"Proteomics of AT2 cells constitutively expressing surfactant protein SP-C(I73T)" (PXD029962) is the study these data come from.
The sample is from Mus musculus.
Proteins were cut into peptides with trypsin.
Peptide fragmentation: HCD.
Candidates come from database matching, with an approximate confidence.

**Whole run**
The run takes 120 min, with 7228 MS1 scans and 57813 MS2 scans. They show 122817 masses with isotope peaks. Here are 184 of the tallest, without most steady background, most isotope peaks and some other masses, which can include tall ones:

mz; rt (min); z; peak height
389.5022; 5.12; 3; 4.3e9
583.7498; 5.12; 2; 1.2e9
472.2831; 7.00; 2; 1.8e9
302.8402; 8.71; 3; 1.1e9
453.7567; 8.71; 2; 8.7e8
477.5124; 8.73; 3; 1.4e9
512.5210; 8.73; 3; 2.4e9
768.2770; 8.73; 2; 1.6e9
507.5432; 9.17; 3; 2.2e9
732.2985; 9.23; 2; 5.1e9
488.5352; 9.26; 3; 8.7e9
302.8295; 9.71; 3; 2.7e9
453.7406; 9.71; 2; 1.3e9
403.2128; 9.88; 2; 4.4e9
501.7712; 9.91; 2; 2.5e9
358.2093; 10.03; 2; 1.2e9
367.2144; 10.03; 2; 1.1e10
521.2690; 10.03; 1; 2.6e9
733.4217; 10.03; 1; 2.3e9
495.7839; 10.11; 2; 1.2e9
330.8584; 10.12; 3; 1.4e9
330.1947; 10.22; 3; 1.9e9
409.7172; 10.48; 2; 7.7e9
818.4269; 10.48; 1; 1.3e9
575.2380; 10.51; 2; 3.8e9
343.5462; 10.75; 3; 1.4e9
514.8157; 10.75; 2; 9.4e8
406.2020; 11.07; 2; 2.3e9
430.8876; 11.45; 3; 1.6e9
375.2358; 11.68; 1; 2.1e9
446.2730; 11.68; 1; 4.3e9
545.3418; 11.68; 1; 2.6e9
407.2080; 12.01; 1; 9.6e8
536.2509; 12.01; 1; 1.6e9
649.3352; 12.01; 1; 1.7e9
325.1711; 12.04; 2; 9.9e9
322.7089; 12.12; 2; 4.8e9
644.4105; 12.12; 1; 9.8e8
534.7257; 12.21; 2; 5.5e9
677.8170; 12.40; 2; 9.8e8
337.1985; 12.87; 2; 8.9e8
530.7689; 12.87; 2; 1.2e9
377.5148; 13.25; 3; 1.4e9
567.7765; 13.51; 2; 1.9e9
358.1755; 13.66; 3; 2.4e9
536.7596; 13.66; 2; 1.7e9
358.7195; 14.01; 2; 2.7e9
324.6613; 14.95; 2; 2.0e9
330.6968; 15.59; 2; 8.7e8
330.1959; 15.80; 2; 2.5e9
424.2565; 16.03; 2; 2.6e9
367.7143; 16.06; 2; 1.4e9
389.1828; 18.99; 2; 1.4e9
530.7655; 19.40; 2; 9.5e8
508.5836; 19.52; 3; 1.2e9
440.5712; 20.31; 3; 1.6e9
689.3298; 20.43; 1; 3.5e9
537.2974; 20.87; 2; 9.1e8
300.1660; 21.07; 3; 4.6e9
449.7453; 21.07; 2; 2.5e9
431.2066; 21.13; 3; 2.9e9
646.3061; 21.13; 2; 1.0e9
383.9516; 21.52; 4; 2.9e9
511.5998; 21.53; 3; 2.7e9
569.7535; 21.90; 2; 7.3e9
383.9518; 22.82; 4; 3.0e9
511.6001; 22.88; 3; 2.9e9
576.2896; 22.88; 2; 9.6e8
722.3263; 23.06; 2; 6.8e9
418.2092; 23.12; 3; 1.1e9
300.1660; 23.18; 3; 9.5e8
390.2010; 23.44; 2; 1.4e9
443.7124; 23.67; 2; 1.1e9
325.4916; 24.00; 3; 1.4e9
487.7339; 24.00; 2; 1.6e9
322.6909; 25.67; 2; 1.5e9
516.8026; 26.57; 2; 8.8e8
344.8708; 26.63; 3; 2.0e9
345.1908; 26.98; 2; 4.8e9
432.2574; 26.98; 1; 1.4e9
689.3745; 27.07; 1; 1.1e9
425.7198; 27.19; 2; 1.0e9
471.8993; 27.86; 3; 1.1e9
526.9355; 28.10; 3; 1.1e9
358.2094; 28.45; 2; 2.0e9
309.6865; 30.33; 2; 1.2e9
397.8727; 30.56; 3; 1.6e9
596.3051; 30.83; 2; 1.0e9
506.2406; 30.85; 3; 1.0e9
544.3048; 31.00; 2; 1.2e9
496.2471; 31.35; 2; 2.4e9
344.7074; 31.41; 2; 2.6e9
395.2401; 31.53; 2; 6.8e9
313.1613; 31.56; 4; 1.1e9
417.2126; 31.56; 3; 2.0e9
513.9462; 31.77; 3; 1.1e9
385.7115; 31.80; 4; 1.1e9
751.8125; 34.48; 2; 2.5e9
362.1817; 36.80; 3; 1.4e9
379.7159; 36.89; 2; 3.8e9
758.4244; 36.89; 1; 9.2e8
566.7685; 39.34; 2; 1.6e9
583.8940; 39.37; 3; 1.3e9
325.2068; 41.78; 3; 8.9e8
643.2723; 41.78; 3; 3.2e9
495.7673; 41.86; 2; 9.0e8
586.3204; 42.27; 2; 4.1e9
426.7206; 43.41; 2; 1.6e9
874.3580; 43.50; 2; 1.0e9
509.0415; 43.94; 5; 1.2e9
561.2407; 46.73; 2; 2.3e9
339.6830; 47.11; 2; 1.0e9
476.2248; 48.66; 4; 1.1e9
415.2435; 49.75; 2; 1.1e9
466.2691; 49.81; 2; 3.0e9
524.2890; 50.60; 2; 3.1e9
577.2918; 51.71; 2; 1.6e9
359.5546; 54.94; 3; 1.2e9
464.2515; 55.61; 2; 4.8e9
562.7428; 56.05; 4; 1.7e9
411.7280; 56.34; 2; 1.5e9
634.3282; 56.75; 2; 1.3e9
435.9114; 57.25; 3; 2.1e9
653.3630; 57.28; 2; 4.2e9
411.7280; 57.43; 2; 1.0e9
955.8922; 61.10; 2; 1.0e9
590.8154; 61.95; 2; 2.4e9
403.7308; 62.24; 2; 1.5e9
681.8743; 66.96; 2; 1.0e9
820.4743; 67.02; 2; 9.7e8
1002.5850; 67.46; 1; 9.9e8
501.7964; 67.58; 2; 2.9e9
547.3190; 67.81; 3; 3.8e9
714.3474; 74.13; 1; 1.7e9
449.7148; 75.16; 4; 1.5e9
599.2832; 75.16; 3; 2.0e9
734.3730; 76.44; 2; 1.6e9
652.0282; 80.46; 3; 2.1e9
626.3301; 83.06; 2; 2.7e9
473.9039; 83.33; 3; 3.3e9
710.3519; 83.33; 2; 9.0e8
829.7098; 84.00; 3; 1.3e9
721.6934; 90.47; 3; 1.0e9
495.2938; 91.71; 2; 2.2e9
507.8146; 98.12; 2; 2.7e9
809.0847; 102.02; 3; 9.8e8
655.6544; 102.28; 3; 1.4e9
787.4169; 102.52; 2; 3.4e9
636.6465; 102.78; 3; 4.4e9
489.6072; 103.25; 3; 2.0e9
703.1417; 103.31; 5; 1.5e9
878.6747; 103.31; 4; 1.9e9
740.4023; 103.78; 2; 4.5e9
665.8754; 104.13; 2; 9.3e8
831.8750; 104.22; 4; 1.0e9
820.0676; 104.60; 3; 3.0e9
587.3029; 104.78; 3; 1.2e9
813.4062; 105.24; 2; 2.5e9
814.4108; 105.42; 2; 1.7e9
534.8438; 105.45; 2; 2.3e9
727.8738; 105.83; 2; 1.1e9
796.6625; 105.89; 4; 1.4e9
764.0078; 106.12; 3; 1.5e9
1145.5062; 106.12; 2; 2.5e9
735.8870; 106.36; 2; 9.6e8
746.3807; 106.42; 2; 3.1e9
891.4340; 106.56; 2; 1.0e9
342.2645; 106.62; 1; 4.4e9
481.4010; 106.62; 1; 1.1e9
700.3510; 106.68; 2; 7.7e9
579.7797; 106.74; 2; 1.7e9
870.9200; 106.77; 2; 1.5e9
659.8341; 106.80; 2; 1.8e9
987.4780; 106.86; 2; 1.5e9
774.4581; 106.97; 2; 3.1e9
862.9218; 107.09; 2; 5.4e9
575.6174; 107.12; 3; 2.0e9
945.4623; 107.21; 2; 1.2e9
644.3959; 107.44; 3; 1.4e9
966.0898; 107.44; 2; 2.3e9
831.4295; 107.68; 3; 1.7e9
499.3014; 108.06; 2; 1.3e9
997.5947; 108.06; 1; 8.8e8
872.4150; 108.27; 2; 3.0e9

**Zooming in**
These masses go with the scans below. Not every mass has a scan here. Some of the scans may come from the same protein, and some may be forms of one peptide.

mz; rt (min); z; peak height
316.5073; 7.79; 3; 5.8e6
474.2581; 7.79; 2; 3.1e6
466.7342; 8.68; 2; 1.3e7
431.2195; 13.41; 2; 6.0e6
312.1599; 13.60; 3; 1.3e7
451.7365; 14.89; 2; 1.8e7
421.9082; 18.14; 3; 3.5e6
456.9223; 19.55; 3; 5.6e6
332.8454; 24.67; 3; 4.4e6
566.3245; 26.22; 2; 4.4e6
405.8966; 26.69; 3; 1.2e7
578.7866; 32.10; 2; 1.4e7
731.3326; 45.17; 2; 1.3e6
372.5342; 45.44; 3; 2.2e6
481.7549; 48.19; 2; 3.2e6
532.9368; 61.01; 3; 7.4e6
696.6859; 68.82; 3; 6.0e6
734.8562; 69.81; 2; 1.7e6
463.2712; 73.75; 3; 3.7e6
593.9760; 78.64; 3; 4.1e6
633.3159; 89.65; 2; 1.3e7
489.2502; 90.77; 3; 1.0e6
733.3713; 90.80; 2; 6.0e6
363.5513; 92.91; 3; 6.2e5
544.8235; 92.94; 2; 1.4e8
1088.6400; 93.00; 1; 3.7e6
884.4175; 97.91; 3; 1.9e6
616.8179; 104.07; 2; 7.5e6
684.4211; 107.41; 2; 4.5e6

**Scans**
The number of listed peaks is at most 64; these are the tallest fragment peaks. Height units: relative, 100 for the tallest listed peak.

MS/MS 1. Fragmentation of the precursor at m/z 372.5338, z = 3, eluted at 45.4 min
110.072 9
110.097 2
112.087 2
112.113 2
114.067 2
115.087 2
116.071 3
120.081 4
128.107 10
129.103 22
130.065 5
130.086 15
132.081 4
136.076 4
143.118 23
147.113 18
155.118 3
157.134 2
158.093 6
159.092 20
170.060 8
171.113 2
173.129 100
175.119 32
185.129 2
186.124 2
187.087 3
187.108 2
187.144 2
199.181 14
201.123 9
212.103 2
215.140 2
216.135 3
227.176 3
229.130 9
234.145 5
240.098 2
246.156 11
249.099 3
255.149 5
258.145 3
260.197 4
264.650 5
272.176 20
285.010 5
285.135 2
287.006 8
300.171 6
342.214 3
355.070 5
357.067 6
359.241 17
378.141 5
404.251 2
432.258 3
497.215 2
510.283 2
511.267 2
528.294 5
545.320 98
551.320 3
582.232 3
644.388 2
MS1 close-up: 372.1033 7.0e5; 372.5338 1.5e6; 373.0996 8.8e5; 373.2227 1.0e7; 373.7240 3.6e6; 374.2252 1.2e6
Peak identities: 110.07 (Imm-H), 120.08 (Imm-F), 129.10 (y1-H2O), 130.09 (y1-NH3), 143.12 (a2), 147.11 (y1), 171.11 (b2), 216.14 (y2-H2O), 234.15 (y2), 404.25 (y4), 551.32 (y5)
Matches:
* GIQEHFGLSK - 90%

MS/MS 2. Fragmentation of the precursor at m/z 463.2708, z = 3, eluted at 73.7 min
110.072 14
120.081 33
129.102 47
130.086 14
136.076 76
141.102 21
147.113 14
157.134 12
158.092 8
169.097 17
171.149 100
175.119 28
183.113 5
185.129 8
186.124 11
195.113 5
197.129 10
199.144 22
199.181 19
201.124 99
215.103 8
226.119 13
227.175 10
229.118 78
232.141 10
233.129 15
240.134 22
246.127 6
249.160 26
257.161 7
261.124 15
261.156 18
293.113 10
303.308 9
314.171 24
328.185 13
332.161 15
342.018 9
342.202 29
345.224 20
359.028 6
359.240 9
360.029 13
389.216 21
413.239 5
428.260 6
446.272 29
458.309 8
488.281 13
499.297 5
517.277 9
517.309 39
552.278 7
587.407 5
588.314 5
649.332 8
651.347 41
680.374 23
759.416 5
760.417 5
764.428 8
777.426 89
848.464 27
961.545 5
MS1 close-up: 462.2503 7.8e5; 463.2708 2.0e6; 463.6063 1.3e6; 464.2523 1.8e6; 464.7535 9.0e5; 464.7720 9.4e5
Peak identities: 129.10 (y1-H2O), 130.09 (y1-NH3), 136.08 (Imm-Y), 147.11 (y1), 171.15 (a2), 186.12 (y2-H2O), 199.14 (b2), 261.16 (y3), 314.17 (b3), 328.19 (VDL internal), 332.16 (APY internal), 342.20 (DLL internal), 389.22 (y7^2), 413.24 (DLLA internal), 428.26 (y4-H2O), 446.27 (y4), 517.28 (PYAK(+57.02) internal), 517.31 (y5), 680.37 (y6), 777.43 (y7), 848.46 (y8), 961.55 (y9)
Matches:
* VVDLLAPYAK(+57.02)GGK - 75%
* something unlisted - 25%

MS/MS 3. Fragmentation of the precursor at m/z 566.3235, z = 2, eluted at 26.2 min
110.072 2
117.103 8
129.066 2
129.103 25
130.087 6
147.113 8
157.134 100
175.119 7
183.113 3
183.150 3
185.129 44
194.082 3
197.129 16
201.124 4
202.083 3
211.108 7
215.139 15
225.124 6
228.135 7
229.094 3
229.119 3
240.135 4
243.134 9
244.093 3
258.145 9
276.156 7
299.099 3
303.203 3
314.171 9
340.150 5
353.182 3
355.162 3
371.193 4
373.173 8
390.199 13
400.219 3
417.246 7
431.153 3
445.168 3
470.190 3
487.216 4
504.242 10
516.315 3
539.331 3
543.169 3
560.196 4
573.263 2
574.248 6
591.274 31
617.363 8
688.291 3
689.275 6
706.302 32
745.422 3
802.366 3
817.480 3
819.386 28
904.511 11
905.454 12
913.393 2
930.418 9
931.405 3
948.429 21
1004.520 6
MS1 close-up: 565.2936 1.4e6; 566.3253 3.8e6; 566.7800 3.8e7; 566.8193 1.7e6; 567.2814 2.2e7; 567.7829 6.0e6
Peak identities: 129.10 (y1-H2O), 130.09 (y1-NH3), 147.11 (y1), 211.11 (b2-NH3), 228.14 (b2), 303.20 (y3), 400.22 (y4-NH3), 417.25 (y4), 516.32 (y5), 617.36 (y6), 817.48 (y8), 904.51 (y9)
Matches:
* VQSTVTVNGVK - 90%
Another precursor seems to contribute: ALELDSNNEK, 2+, precursor 566.78. Ions: 185.13 (b2), 276.16 (y2), 314.17 (b3), 390.20 (y3), 504.24 (y4), 591.27 (y5), 706.30 (y6), 819.39 (y7), 948.43 (y8)

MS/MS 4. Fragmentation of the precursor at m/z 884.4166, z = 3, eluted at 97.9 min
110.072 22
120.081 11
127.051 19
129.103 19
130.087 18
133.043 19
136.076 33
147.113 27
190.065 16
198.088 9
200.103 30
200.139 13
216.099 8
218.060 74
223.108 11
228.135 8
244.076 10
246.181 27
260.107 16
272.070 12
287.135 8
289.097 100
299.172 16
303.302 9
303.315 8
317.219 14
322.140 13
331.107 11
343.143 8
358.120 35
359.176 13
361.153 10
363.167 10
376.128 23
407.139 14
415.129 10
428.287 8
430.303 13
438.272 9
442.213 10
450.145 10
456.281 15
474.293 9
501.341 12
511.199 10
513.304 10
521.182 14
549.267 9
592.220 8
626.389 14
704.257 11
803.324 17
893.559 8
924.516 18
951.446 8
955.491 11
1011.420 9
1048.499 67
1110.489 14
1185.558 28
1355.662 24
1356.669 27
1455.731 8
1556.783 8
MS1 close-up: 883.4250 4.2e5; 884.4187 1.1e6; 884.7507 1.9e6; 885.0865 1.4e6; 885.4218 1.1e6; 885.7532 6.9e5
Peak identities: 110.07 (Imm-H), 129.10 (y1-H2O), 130.09 (y1-NH3), 133.04 (a1), 136.08 (Imm-Y), 147.11 (y1), 190.07 (a2), 198.09 (GAS-H2O internal), 200.10 (AQ internal), 200.14 (QV-CO internal), 216.10 (GAS internal), 218.06 (b2), 228.14 (QV internal), 246.18 (y2), 260.11 (MQ internal), 289.10 (b3), 299.17 (AQV internal), 322.14 (ASY internal), 343.14 (MQT-H2O internal), 358.12 (b4-H2O), 359.18 (QVM internal), 361.15 (MQT internal), 363.17 (YAQ internal), 376.13 (b4), 456.28 (y4-H2O), 474.29 (y4), 521.18 (b5-H2O), 592.22 (b6-H2O), 704.26 (PTC(+57.02)SEE internal), 951.45 (y8), 1048.50 (y9), 1185.56 (y10), 1355.66 (y12), 1356.67 (y12 13C)
Matches:
* C(+57.02)GASYAQVMQTVGIHPTC(+57.02)SEEVVK - 90%

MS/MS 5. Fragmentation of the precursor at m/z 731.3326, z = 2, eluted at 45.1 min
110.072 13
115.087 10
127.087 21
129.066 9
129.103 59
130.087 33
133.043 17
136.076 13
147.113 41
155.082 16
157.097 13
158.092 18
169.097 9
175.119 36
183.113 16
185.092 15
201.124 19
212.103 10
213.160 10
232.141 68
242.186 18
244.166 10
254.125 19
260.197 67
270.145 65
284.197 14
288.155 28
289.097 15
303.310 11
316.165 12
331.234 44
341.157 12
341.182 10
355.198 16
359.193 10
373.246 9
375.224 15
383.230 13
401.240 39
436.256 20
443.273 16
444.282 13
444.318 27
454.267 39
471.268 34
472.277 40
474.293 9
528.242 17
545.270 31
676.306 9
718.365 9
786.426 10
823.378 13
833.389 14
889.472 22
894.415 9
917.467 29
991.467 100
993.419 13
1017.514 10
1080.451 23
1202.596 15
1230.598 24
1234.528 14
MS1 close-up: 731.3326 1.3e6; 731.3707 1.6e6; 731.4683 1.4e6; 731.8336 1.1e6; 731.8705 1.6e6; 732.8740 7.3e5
Peak identities: 129.07 (b2), 129.10 (y1-H2O), 130.09 (y1-NH3), 133.04 (Imm-C(cam)), 147.11 (y1), 242.19 (y2-H2O), 260.20 (y2), 375.22 (y3), 474.29 (y4), 718.37 (y6), 833.39 (y7), 993.42 (y8), 1080.45 (y9), 1234.53 (y11)
Matches:
* AGVGPSC(+57.02)DDEVDLK - 99%

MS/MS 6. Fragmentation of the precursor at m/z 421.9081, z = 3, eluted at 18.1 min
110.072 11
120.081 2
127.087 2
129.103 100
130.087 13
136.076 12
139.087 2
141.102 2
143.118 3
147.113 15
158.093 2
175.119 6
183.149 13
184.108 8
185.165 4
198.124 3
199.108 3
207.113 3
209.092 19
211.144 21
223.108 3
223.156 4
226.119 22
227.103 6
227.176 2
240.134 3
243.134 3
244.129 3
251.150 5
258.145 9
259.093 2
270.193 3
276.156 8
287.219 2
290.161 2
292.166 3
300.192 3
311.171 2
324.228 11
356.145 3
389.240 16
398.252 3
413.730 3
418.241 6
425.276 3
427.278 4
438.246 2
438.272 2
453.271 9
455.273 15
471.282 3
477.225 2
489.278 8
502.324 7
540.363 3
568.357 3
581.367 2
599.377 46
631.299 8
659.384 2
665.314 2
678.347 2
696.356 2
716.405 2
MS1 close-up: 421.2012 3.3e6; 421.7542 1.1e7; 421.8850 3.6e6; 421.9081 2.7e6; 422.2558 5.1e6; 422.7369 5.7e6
Peak identities: 127.09 (b2-NH3^2), 129.10 (y1-H2O), 130.09 (y1-NH3), 136.08 (Imm-Y), 147.11 (y1), 270.19 (b2), 398.25 (b3), 427.28 (a4), 438.25 (b4-NH3), 438.27 (y3), 455.27 (b4), 540.36 (a5), 568.36 (b5), 678.35 (y5-H2O), 696.36 (y5)
Matches:
* RIQGIEEYKK - 99%
Another precursor seems to contribute: QGGLAGSVR, 2+, precursor 422.74. Ions: 175.12 (y1), 418.24 (y4), 489.28 (y5), 659.38 (y7), 716.41 (y8)

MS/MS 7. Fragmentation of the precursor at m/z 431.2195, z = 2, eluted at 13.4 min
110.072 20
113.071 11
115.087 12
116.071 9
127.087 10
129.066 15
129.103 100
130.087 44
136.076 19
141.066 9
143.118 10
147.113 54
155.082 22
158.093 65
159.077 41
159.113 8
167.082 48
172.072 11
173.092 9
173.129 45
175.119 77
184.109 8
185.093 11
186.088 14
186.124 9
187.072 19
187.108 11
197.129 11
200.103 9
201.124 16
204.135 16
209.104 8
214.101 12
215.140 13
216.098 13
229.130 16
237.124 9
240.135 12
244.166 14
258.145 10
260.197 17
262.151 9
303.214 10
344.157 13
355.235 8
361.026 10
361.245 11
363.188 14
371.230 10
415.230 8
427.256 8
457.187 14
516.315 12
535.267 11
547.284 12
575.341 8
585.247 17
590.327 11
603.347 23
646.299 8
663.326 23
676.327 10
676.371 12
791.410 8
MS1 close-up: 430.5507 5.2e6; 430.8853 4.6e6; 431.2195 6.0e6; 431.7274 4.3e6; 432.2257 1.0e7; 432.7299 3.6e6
Peak identities: none
Matches: none found

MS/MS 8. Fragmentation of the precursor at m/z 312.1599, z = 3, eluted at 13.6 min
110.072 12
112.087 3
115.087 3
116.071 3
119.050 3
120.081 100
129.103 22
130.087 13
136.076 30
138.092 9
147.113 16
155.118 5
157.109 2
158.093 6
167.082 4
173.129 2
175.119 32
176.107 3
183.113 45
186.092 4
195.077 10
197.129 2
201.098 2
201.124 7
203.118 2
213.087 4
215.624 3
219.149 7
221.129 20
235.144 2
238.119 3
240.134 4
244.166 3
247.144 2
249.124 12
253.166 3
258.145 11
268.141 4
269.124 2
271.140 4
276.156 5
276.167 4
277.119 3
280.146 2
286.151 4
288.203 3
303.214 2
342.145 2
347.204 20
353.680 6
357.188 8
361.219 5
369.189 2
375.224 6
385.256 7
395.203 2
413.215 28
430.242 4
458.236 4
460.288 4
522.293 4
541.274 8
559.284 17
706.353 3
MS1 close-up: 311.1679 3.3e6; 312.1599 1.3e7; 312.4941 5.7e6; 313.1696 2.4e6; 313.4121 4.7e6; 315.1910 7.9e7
Peak identities: 112.09 (Imm-R-NH3), 120.08 (Imm-F), 157.11 (y1-H2O), 158.09 (y1-NH3), 175.12 (y1), 195.08 (ET(-18.01)-H2O internal), 201.12 (a2), 213.09 (ET(-18.01) internal), 215.62 (y4^2), 219.15 (VF-CO internal), 247.14 (VF internal), 249.12 (FE-CO internal), 271.14 (y5-H2O^2), 276.17 (y2), 277.12 (FE internal), 280.15 (y5^2), 347.20 (y3), 353.68 (y6^2), 413.22 (y4-NH3), 430.24 (y4), 541.27 (y5-H2O), 559.28 (y5), 706.35 (y6)
Matches:
* EVFET(-18.01)ATR - 90%

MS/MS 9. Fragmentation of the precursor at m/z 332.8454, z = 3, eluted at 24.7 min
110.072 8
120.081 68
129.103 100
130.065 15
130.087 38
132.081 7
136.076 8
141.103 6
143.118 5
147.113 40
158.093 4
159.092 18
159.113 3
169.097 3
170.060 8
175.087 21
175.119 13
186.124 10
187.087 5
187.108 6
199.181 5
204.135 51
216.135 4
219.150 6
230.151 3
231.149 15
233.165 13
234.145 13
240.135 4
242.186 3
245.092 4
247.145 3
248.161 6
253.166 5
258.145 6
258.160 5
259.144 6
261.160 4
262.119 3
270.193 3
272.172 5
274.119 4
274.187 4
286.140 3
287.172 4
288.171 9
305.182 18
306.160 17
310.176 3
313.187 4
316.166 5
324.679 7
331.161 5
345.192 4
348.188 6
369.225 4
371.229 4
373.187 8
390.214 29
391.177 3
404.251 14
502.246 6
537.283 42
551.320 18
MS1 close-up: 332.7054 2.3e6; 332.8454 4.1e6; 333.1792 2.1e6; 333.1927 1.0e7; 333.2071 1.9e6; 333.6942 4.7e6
Peak identities: 120.08 (Imm-F), 129.10 (y1-H2O), 130.09 (y1-NH3), 147.11 (y1), 216.14 (y2-H2O), 234.15 (y2), 242.19 (b2), 316.17 (b5-H2O^2), 331.16 (y3-NH3), 348.19 (y3), 371.23 (b3), 373.19 (b6-H2O^2)
Matches:
* LKEMFNSK - 98%

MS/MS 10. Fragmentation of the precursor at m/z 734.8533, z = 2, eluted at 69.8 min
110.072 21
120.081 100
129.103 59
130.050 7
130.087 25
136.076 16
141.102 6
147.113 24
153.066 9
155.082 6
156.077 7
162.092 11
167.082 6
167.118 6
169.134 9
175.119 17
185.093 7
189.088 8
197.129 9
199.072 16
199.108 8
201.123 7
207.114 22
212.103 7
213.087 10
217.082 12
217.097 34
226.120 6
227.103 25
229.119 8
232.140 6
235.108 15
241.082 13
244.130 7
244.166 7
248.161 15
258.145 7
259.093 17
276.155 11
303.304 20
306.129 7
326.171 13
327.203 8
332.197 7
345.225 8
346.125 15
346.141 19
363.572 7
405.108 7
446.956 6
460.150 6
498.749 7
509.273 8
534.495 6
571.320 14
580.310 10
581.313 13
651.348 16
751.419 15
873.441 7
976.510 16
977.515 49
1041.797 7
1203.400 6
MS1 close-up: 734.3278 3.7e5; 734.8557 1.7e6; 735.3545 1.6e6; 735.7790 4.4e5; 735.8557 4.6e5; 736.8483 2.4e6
Peak identities: 120.08 (Imm-F), 129.10 (y1-H2O), 130.09 (y1-NH3), 147.11 (y1), 207.11 (a2), 217.10 (b2-H2O), 235.11 (b2), 248.16 (y2), 326.17 (PEV internal), 346.13 (SEE internal), 346.14 (b3-H2O), 509.27 (y4), 580.31 (y5), 651.35 (y6), 976.51 (y9)
Matches:
* FSEEPEVAANFTK - 99%

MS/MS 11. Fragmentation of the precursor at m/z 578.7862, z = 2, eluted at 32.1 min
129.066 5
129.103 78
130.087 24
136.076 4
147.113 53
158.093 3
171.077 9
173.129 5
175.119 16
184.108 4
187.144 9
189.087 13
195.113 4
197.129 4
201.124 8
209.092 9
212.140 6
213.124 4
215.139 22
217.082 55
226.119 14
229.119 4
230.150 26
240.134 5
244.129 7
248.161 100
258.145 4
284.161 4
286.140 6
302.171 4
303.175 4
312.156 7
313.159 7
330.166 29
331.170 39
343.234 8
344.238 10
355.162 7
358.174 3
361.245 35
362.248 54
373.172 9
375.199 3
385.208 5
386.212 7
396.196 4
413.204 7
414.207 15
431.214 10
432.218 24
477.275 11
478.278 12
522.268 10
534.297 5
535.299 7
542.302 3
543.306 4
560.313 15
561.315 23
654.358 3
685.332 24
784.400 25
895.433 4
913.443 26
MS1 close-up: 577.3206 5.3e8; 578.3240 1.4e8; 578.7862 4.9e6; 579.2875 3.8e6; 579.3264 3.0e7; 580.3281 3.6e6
Peak identities: 136.08 (Imm-Y), 158.09 (y1-NH3), 175.12 (y1), 226.12 (b2-H2O), 244.13 (b2), 355.16 (b3-H2O), 358.17 (y3-NH3), 373.17 (b3), 375.20 (y3), 522.27 (y4), 685.33 (y5), 784.40 (y6), 895.43 (y7-H2O), 913.44 (y7)
Matches:
* DKEVYFAER - 99%

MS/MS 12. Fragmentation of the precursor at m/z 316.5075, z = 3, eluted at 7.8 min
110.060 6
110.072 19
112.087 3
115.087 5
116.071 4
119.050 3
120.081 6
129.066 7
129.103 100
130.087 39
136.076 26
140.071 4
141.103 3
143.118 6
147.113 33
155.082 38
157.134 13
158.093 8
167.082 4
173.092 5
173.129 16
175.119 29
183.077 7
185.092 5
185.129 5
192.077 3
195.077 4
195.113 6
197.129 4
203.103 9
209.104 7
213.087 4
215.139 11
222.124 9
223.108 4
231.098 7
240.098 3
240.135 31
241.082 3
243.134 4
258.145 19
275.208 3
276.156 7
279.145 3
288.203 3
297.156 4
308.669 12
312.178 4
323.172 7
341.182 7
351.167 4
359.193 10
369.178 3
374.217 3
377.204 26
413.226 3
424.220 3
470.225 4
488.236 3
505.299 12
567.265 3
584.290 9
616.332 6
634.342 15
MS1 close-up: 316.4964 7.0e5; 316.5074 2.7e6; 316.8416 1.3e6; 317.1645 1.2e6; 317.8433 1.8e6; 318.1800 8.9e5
Peak identities: 129.10 (y1-H2O), 130.09 (y1-NH3), 147.11 (y1), 173.09 (a2), 183.08 (b2-H2O), 258.15 (y2-H2O), 276.16 (y2), 308.67 (y5-H2O^2), 359.19 (y3-H2O), 374.22 (y6^2), 377.20 (y3), 488.24 (EKTE internal), 505.30 (y4), 616.33 (y5-H2O), 634.34 (y5)
Matches:
* EALEKTEK - 99%

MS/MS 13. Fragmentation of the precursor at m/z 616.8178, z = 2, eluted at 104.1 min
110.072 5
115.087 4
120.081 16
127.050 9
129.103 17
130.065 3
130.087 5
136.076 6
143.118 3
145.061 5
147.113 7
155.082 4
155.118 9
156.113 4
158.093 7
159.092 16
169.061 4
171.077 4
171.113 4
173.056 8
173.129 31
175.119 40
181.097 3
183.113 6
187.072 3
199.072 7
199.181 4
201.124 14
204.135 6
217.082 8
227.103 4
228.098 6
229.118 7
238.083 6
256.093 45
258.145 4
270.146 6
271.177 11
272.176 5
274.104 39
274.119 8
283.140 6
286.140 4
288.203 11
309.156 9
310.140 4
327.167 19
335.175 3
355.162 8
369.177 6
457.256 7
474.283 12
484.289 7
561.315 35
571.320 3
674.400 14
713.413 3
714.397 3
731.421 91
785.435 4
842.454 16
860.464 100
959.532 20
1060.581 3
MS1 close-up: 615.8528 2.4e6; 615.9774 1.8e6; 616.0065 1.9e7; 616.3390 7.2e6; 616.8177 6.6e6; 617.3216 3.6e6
Peak identities: 143.12 (GL-CO internal), 145.06 (a2), 158.09 (y1-NH3), 159.09 (Imm-W), 169.06 (EG-H2O internal), 171.11 (GL internal), 173.06 (b2), 173.13 (TV-CO internal), 175.12 (y1), 183.11 (TV-H2O internal), 187.07 (EG internal), 199.07 (DT-H2O internal), 201.12 (TV internal), 217.08 (DT internal), 229.12 (VE internal), 256.09 (b3-H2O), 258.15 (GLS internal), 271.18 (y2-NH3), 274.10 (b3), 274.12 (SW internal), 286.14 (VEG internal), 288.20 (y2), 355.16 (b4-H2O), 457.26 (y3-NH3), 474.28 (y3), 561.32 (y4), 674.40 (y5), 713.41 (y6-H2O), 714.40 (y6-NH3), 731.42 (y6), 842.45 (y7-H2O), 860.46 (y7), 959.53 (y8), 1060.58 (y9)
Matches:
* GDTVEGLSWLR - 99%

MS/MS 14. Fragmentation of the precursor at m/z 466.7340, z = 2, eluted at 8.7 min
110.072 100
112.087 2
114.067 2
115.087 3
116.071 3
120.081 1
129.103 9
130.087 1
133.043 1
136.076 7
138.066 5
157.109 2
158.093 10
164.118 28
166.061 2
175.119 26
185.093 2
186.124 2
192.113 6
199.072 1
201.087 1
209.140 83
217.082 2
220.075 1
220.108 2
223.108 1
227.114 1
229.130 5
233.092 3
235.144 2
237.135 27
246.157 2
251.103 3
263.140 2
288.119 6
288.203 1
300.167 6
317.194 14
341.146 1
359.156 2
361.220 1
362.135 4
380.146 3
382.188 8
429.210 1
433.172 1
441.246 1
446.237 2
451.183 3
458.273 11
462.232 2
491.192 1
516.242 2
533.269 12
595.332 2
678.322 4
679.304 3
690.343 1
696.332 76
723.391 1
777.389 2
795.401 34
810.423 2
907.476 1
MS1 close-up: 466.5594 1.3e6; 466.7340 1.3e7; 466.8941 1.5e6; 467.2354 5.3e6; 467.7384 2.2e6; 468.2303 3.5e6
Peak identities: 110.07 (Imm-H), 112.09 (Imm-R-NH3), 136.08 (Imm-Y), 157.11 (y1-H2O), 158.09 (y1-NH3), 175.12 (y1), 199.07 (SE-H2O internal), 201.09 (EA internal), 209.14 (a2), 217.08 (SE internal), 223.11 (YS-CO internal), 229.13 (y2-NH3), 233.09 (YS-H2O internal), 235.14 (VY-CO internal), 237.14 (b2), 246.16 (y2), 251.10 (YS internal), 263.14 (VY internal), 288.12 (SEA internal), 300.17 (y3-NH3), 317.19 (y3), 359.16 (SEAA internal), 362.14 (YSE-H2O internal), 380.15 (YSE internal), 382.19 (b3-H2O), 429.21 (y4-NH3), 446.24 (y4), 451.18 (YSEA internal), 516.24 (y5-NH3), 533.27 (y5), 678.32 (y6-H2O), 679.30 (y6-NH3), 696.33 (y6), 777.39 (y7-H2O), 795.40 (y7)
Matches:
* HVYSEAAR - 99%

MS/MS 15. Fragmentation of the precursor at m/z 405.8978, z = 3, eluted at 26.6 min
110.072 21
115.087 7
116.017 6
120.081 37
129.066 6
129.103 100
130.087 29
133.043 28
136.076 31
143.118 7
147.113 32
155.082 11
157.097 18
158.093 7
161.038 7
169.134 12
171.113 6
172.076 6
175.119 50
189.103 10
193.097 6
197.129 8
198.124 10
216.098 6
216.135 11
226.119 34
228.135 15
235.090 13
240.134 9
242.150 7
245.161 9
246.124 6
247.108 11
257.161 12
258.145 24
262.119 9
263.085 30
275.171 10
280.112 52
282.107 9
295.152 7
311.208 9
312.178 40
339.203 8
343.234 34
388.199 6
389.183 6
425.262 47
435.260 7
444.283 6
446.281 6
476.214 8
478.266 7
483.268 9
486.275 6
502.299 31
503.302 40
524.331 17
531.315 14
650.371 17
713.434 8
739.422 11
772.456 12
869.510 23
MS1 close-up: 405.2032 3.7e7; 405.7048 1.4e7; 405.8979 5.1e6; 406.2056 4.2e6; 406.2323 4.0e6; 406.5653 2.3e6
Peak identities: 129.10 (y1-H2O), 130.09 (y1-NH3), 147.11 (y1), 343.23 (y3), 435.26 (y9^2), 444.28 (y4), 531.32 (y5), 772.46 (y8), 869.51 (y9)
Matches:
* MSKPGAISTPVK - 90%
Another precursor seems to contribute: SPQYSQVIHR, 3+, precursor 405.55. Ions: 175.12 (y1), 312.18 (y2), 425.26 (y3), 476.21 (b4), 524.33 (y4), 739.42 (y6)

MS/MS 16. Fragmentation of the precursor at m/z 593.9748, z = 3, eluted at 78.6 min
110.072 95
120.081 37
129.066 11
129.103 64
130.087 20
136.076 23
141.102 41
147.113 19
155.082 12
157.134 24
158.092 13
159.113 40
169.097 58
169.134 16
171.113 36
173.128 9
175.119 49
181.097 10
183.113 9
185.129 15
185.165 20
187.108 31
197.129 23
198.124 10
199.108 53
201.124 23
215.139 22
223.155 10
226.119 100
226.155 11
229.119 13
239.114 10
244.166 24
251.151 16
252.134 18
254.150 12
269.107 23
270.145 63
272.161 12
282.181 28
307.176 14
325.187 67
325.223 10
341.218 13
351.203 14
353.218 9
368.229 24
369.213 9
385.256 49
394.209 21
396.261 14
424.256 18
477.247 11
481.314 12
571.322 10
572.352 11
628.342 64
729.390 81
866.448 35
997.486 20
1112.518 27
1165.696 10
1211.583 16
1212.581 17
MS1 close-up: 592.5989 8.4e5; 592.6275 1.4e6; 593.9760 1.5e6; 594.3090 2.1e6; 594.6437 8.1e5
Peak identities: 110.07 (Imm-H), 158.09 (y1-NH3), 171.11 (a2), 175.12 (y1), 181.10 (b2-H2O), 199.11 (b2), 252.13 (b3-H2O), 254.15 (ALS-H2O internal), 270.15 (b3), 272.16 (ALS internal), 282.18 (PAL internal), 368.23 (y3-NH3), 369.21 (PALS internal), 385.26 (y3), 571.32 (y5), 628.34 (y6), 729.39 (y7), 866.45 (y8), 997.49 (y9), 1112.52 (y10), 1211.58 (y11), 1212.58 (y11 13C)
Matches:
* TPALSVVDMHTGGEPLR - 99%

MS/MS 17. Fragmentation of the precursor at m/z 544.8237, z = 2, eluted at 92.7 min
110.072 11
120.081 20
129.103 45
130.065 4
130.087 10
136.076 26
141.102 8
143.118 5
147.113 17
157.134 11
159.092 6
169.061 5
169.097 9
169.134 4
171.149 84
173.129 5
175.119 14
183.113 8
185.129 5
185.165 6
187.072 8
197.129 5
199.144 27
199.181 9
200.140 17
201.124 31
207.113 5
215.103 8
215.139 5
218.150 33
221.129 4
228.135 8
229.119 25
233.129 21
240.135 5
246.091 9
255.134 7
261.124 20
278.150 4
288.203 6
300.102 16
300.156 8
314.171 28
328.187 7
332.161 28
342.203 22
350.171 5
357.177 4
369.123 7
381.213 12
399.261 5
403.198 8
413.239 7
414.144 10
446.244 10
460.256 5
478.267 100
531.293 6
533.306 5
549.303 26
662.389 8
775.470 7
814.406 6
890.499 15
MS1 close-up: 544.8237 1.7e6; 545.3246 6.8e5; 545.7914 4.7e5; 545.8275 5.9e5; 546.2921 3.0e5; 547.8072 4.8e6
Peak identities: 129.10 (y1-H2O), 130.09 (y1-NH3), 136.08 (Imm-Y), 141.10 (AP-CO internal), 147.11 (y1), 157.13 (LA-CO internal), 169.10 (AP internal), 171.15 (a2), 185.13 (LA internal), 199.14 (b2), 200.14 (y2-H2O), 201.12 (y2-NH3), 215.10 (VD internal), 218.15 (y2), 229.12 (DL internal), 233.13 (PY-CO internal), 261.12 (PY internal), 314.17 (b3), 328.19 (VDL internal), 332.16 (APY internal), 342.20 (DLL internal), 381.21 (y3), 403.20 (APYA internal), 413.24 (DLLA internal), 460.26 (y4-H2O), 478.27 (y4), 549.30 (y5), 662.39 (y6), 775.47 (y7), 890.50 (y8)
Matches:
* VVDLLAPYAK - 99%

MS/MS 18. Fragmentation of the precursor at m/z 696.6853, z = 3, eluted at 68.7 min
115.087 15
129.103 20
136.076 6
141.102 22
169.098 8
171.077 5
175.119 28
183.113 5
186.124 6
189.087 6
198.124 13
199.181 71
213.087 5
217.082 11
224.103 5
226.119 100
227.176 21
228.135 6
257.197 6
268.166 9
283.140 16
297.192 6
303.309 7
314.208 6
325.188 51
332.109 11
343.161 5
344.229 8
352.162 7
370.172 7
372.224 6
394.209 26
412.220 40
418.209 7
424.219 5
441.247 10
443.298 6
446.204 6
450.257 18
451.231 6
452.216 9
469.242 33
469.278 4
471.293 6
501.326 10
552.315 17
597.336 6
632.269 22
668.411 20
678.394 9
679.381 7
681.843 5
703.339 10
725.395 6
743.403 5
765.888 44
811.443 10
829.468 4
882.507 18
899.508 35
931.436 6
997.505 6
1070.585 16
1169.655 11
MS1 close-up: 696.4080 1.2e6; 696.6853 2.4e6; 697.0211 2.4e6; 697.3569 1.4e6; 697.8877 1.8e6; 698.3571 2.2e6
Peak identities: 136.08 (Imm-Y), 175.12 (y1), 199.18 (a2), 227.18 (b2), 283.14 (PAN internal), 314.21 (b3), 332.11 (SED internal), 446.20 (PANY internal), 450.26 (y8^2), 501.33 (y4), 632.27 (PANYAD internal), 681.84 (y12^2), 765.89 (y14^2), 811.44 (y7-NH3), 899.51 (y8), 931.44 (y17^2), 997.51 (y9-NH3)
Matches:
* LLSEDPANYADAPTEGIRR - 90%

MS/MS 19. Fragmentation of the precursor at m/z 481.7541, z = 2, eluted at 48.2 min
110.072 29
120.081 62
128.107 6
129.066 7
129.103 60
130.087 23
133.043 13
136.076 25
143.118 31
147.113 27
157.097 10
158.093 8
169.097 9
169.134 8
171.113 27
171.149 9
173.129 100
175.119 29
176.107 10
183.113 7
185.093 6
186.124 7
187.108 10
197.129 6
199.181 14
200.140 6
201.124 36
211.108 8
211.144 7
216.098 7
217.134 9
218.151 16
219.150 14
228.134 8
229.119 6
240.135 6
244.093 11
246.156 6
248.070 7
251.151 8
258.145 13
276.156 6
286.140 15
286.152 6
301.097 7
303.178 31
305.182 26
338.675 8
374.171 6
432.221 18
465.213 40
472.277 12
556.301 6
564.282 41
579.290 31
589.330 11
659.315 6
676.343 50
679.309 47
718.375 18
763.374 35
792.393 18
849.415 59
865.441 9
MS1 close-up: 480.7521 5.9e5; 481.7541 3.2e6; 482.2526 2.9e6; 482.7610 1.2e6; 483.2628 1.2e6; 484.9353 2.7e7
Peak identities: 129.10 (y1-H2O), 130.09 (y1-NH3), 133.04 (Imm-C(cam)), 143.12 (a2), 147.11 (y1), 171.11 (b2), 200.14 (y2-H2O), 201.12 (y2-NH3), 218.15 (y2), 286.14 (GLD internal), 305.18 (y3), 465.21 (y4), 564.28 (y5), 679.31 (y6), 792.39 (y7), 849.42 (y8)
Matches:
* LGLDVC(+57.02)SAK - 99%

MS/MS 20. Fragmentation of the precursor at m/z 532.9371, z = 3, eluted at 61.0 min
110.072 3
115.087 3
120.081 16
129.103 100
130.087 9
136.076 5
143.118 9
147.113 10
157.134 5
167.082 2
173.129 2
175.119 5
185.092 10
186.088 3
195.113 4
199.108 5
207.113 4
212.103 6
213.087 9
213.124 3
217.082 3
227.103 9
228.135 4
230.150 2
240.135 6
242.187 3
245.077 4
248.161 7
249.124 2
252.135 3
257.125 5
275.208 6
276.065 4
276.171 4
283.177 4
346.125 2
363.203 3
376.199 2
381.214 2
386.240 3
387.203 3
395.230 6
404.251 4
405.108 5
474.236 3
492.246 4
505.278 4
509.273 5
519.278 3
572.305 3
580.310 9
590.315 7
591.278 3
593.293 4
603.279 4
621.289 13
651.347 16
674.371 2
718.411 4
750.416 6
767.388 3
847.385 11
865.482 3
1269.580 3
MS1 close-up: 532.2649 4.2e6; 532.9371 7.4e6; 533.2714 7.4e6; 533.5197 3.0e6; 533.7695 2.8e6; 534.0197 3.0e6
Against scan 10, the neutral mass is about 128.10 Da heavier. The peaks in common include that scan's y1, y2, y4, y5 and y6. Moved by the same mass: that scan's b2 to 363.20 (b3 here).
Peak identities: 120.08 (Imm-F), 129.10 (y1-H2O), 130.09 (y1-NH3), 147.11 (y1), 230.15 (y2-H2O), 248.16 (y2), 257.13 (AAN internal), 276.17 (b2), 346.13 (SEE internal), 363.20 (b3), 395.23 (y3), 474.24 (b4-H2O), 492.25 (b4), 509.27 (y4), 580.31 (y5), 593.29 (a5), 603.28 (b5-H2O), 621.29 (b5), 651.35 (y6), 750.42 (y7), 847.39 (b7)
Matches:
* KFSEEPEVAANFTK - 99%

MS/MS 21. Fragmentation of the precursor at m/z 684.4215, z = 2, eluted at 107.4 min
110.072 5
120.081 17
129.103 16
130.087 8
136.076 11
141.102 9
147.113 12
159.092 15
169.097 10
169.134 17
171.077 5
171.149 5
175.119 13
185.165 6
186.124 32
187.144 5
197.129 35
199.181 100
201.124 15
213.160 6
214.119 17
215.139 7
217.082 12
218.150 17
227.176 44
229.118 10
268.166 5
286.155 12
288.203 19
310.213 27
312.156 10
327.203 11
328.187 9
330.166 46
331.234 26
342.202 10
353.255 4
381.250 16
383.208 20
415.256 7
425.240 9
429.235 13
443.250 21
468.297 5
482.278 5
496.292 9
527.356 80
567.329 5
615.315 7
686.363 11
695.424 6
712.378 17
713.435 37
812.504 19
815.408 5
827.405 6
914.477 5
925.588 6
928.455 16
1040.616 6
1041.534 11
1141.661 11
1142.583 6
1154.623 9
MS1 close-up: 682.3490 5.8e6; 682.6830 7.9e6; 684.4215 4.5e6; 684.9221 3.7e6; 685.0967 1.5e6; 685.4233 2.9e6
Peak identities: 129.10 (y1-H2O), 130.09 (y1-NH3), 147.11 (y1), 159.09 (Imm-W), 169.13 (PV-CO internal), 185.17 (IV-CO internal), 187.14 (LT-CO internal), 197.13 (PV internal), 199.18 (a2), 201.12 (y2-NH3), 213.16 (IV internal), 215.14 (LT internal), 217.08 (TD internal), 218.15 (y2), 227.18 (b2), 229.12 (DI internal), 286.16 (VW internal), 310.21 (b3-H2O), 312.16 (LTD-H2O internal), 328.19 (DIV internal), 330.17 (LTD internal), 331.23 (y3), 381.25 (PVIA internal), 383.21 (VWP internal), 415.26 (a4), 425.24 (b4-H2O), 429.24 (TDIV internal), 443.25 (b4), 482.28 (VWPV internal), 496.29 (IVWP internal), 527.36 (y5), 713.44 (y6), 812.50 (y7), 925.59 (y8), 1040.62 (y9), 1141.66 (y10)
Matches:
* ILTDIVWPVIAK - 99%

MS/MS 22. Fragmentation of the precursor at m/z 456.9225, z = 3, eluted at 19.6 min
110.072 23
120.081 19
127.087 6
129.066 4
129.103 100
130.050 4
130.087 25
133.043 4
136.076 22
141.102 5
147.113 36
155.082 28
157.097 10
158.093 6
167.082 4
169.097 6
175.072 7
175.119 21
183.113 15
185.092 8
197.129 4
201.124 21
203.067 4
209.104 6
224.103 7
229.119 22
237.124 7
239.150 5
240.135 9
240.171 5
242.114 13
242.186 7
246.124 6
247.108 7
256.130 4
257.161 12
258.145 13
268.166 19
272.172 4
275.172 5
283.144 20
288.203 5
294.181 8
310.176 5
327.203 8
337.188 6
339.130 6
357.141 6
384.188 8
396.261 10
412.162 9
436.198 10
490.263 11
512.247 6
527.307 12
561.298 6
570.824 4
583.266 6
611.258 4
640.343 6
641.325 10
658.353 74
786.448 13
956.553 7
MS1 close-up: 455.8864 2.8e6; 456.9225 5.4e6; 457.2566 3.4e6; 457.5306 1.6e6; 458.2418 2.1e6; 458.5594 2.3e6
Peak identities: 129.10 (y1-H2O), 130.09 (y1-NH3), 147.11 (y1), 201.12 (a2), 224.10 (SPG-H2O internal), 229.12 (b2), 237.12 (y4-NH3^2), 242.11 (SPG internal), 256.13 (PAS internal), 257.16 (y2-H2O), 258.15 (y2-NH3), 268.17 (PGL internal), 275.17 (y2), 357.14 (DSPG internal), 384.19 (PASQ internal), 396.26 (PGLK internal), 490.26 (y4), 512.25 (PASQQ internal), 527.31 (y10^2), 561.30 (y5), 570.82 (y11^2), 640.34 (y6-H2O), 641.33 (y6-NH3), 658.35 (y6), 786.45 (y7), 956.55 (y9)
Matches:
* IDSPGLKPASQQK - 99%

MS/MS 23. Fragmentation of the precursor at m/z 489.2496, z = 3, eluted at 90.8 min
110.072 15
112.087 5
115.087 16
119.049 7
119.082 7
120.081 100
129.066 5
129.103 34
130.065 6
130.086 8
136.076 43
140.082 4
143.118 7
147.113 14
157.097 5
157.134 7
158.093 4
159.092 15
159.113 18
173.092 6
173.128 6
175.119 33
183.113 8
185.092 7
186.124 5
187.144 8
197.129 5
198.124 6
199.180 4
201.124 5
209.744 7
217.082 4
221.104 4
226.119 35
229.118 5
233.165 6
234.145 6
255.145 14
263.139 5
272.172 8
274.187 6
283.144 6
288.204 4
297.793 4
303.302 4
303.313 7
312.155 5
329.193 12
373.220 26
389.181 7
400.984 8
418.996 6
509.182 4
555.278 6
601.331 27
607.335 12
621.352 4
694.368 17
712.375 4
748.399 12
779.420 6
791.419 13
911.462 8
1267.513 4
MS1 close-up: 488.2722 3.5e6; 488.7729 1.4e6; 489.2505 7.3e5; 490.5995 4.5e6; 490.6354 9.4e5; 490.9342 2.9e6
Peak identities: 112.09 (Imm-R-NH3), 120.08 (Imm-F), 136.08 (Imm-Y), 158.09 (y1-NH3), 175.12 (y1), 187.14 (a2), 197.13 (b2-H2O), 198.12 (PQ-CO internal), 201.12 (LD-CO internal), 217.08 (TD internal), 226.12 (PQ internal), 229.12 (LD internal), 255.15 (y2-NH3), 272.17 (y2), 312.16 (b3-H2O), 373.22 (y3), 389.18 (PQY internal), 555.28 (b5), 601.33 (y5), 748.40 (y6), 911.46 (y7)
Matches:
* ITDPQYFLDTPR - 99%

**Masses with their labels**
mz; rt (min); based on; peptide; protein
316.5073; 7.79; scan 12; EALEKTEK; Actn4
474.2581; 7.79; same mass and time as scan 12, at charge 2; EALEKTEK; Actn4
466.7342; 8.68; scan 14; HVYSEAAR; Galk2
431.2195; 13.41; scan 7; not assigned; -
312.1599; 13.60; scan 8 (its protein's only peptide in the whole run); EVFET(-18.01)ATR; Rhob (rests on one peptide)
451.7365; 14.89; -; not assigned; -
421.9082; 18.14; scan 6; RIQGIEEYKK; Dync1li1
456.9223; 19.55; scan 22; IDSPGLKPASQQK; Tjp1
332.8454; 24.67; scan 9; LKEMFNSK; Galk2
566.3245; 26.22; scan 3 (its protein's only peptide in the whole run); VQSTVTVNGVK; Tmem176b (rests on one peptide)
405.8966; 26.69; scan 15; MSKPGAISTPVK; Tjp1
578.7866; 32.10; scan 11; DKEVYFAER; Crip1
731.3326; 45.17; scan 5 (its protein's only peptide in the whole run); AGVGPSC(+57.02)DDEVDLK; Fto (rests on one peptide)
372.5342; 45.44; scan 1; GIQEHFGLSK; Galk2
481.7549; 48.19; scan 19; LGLDVC(+57.02)SAK; L3hypdh
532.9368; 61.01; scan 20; KFSEEPEVAANFTK; Nop56
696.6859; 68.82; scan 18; LLSEDPANYADAPTEGIRR; Oplah
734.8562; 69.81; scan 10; FSEEPEVAANFTK; Nop56
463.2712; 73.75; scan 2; VVDLLAPYAK(+57.02)GGK (uncertain); Atp5f1b, if the peptide is right
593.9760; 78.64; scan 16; TPALSVVDMHTGGEPLR; L3hypdh
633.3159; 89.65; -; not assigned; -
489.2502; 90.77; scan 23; ITDPQYFLDTPR; Hyi
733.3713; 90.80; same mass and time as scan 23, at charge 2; ITDPQYFLDTPR; Hyi
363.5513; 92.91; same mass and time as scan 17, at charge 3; VVDLLAPYAK; Atp5f1b
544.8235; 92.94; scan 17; VVDLLAPYAK; Atp5f1b
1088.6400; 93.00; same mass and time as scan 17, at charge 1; VVDLLAPYAK; Atp5f1b
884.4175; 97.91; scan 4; C(+57.02)GASYAQVMQTVGIHPTC(+57.02)SEEVVK; Txnrd2
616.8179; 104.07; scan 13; GDTVEGLSWLR; Hyi
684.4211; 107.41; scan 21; ILTDIVWPVIAK; Coasy

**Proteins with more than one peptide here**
- Scans 1, 9 and 14: 3 peptides of N-acetylgalactosamine kinase (Galk2, Q68FH4). These scans cover residues 22-29, 117-126 and 334-341 of its 458 residues.
- Scans 10 and 20: 2 peptides of Nucleolar protein 56 (Nop56, Q9D6Z1). These scans cover residues 552-565 of its 580 residues.
- Scans 13 and 23: 2 peptides of Putative hydroxypyruvate isomerase (Hyi, Q8R1F5). These scans cover residues 156-167 and 254-264 of its 277 residues.
- Scans 15 and 22: 2 peptides of Tight junction protein 1 (Tjp1, P39447). These scans cover residues 346-357 and 910-922 of its 1745 residues.
- Scans 16 and 19: 2 peptides of Trans-L-3-hydroxyproline dehydratase (L3hypdh, Q9CXA2). These scans cover residues 17-33 and 200-208 of its 354 residues.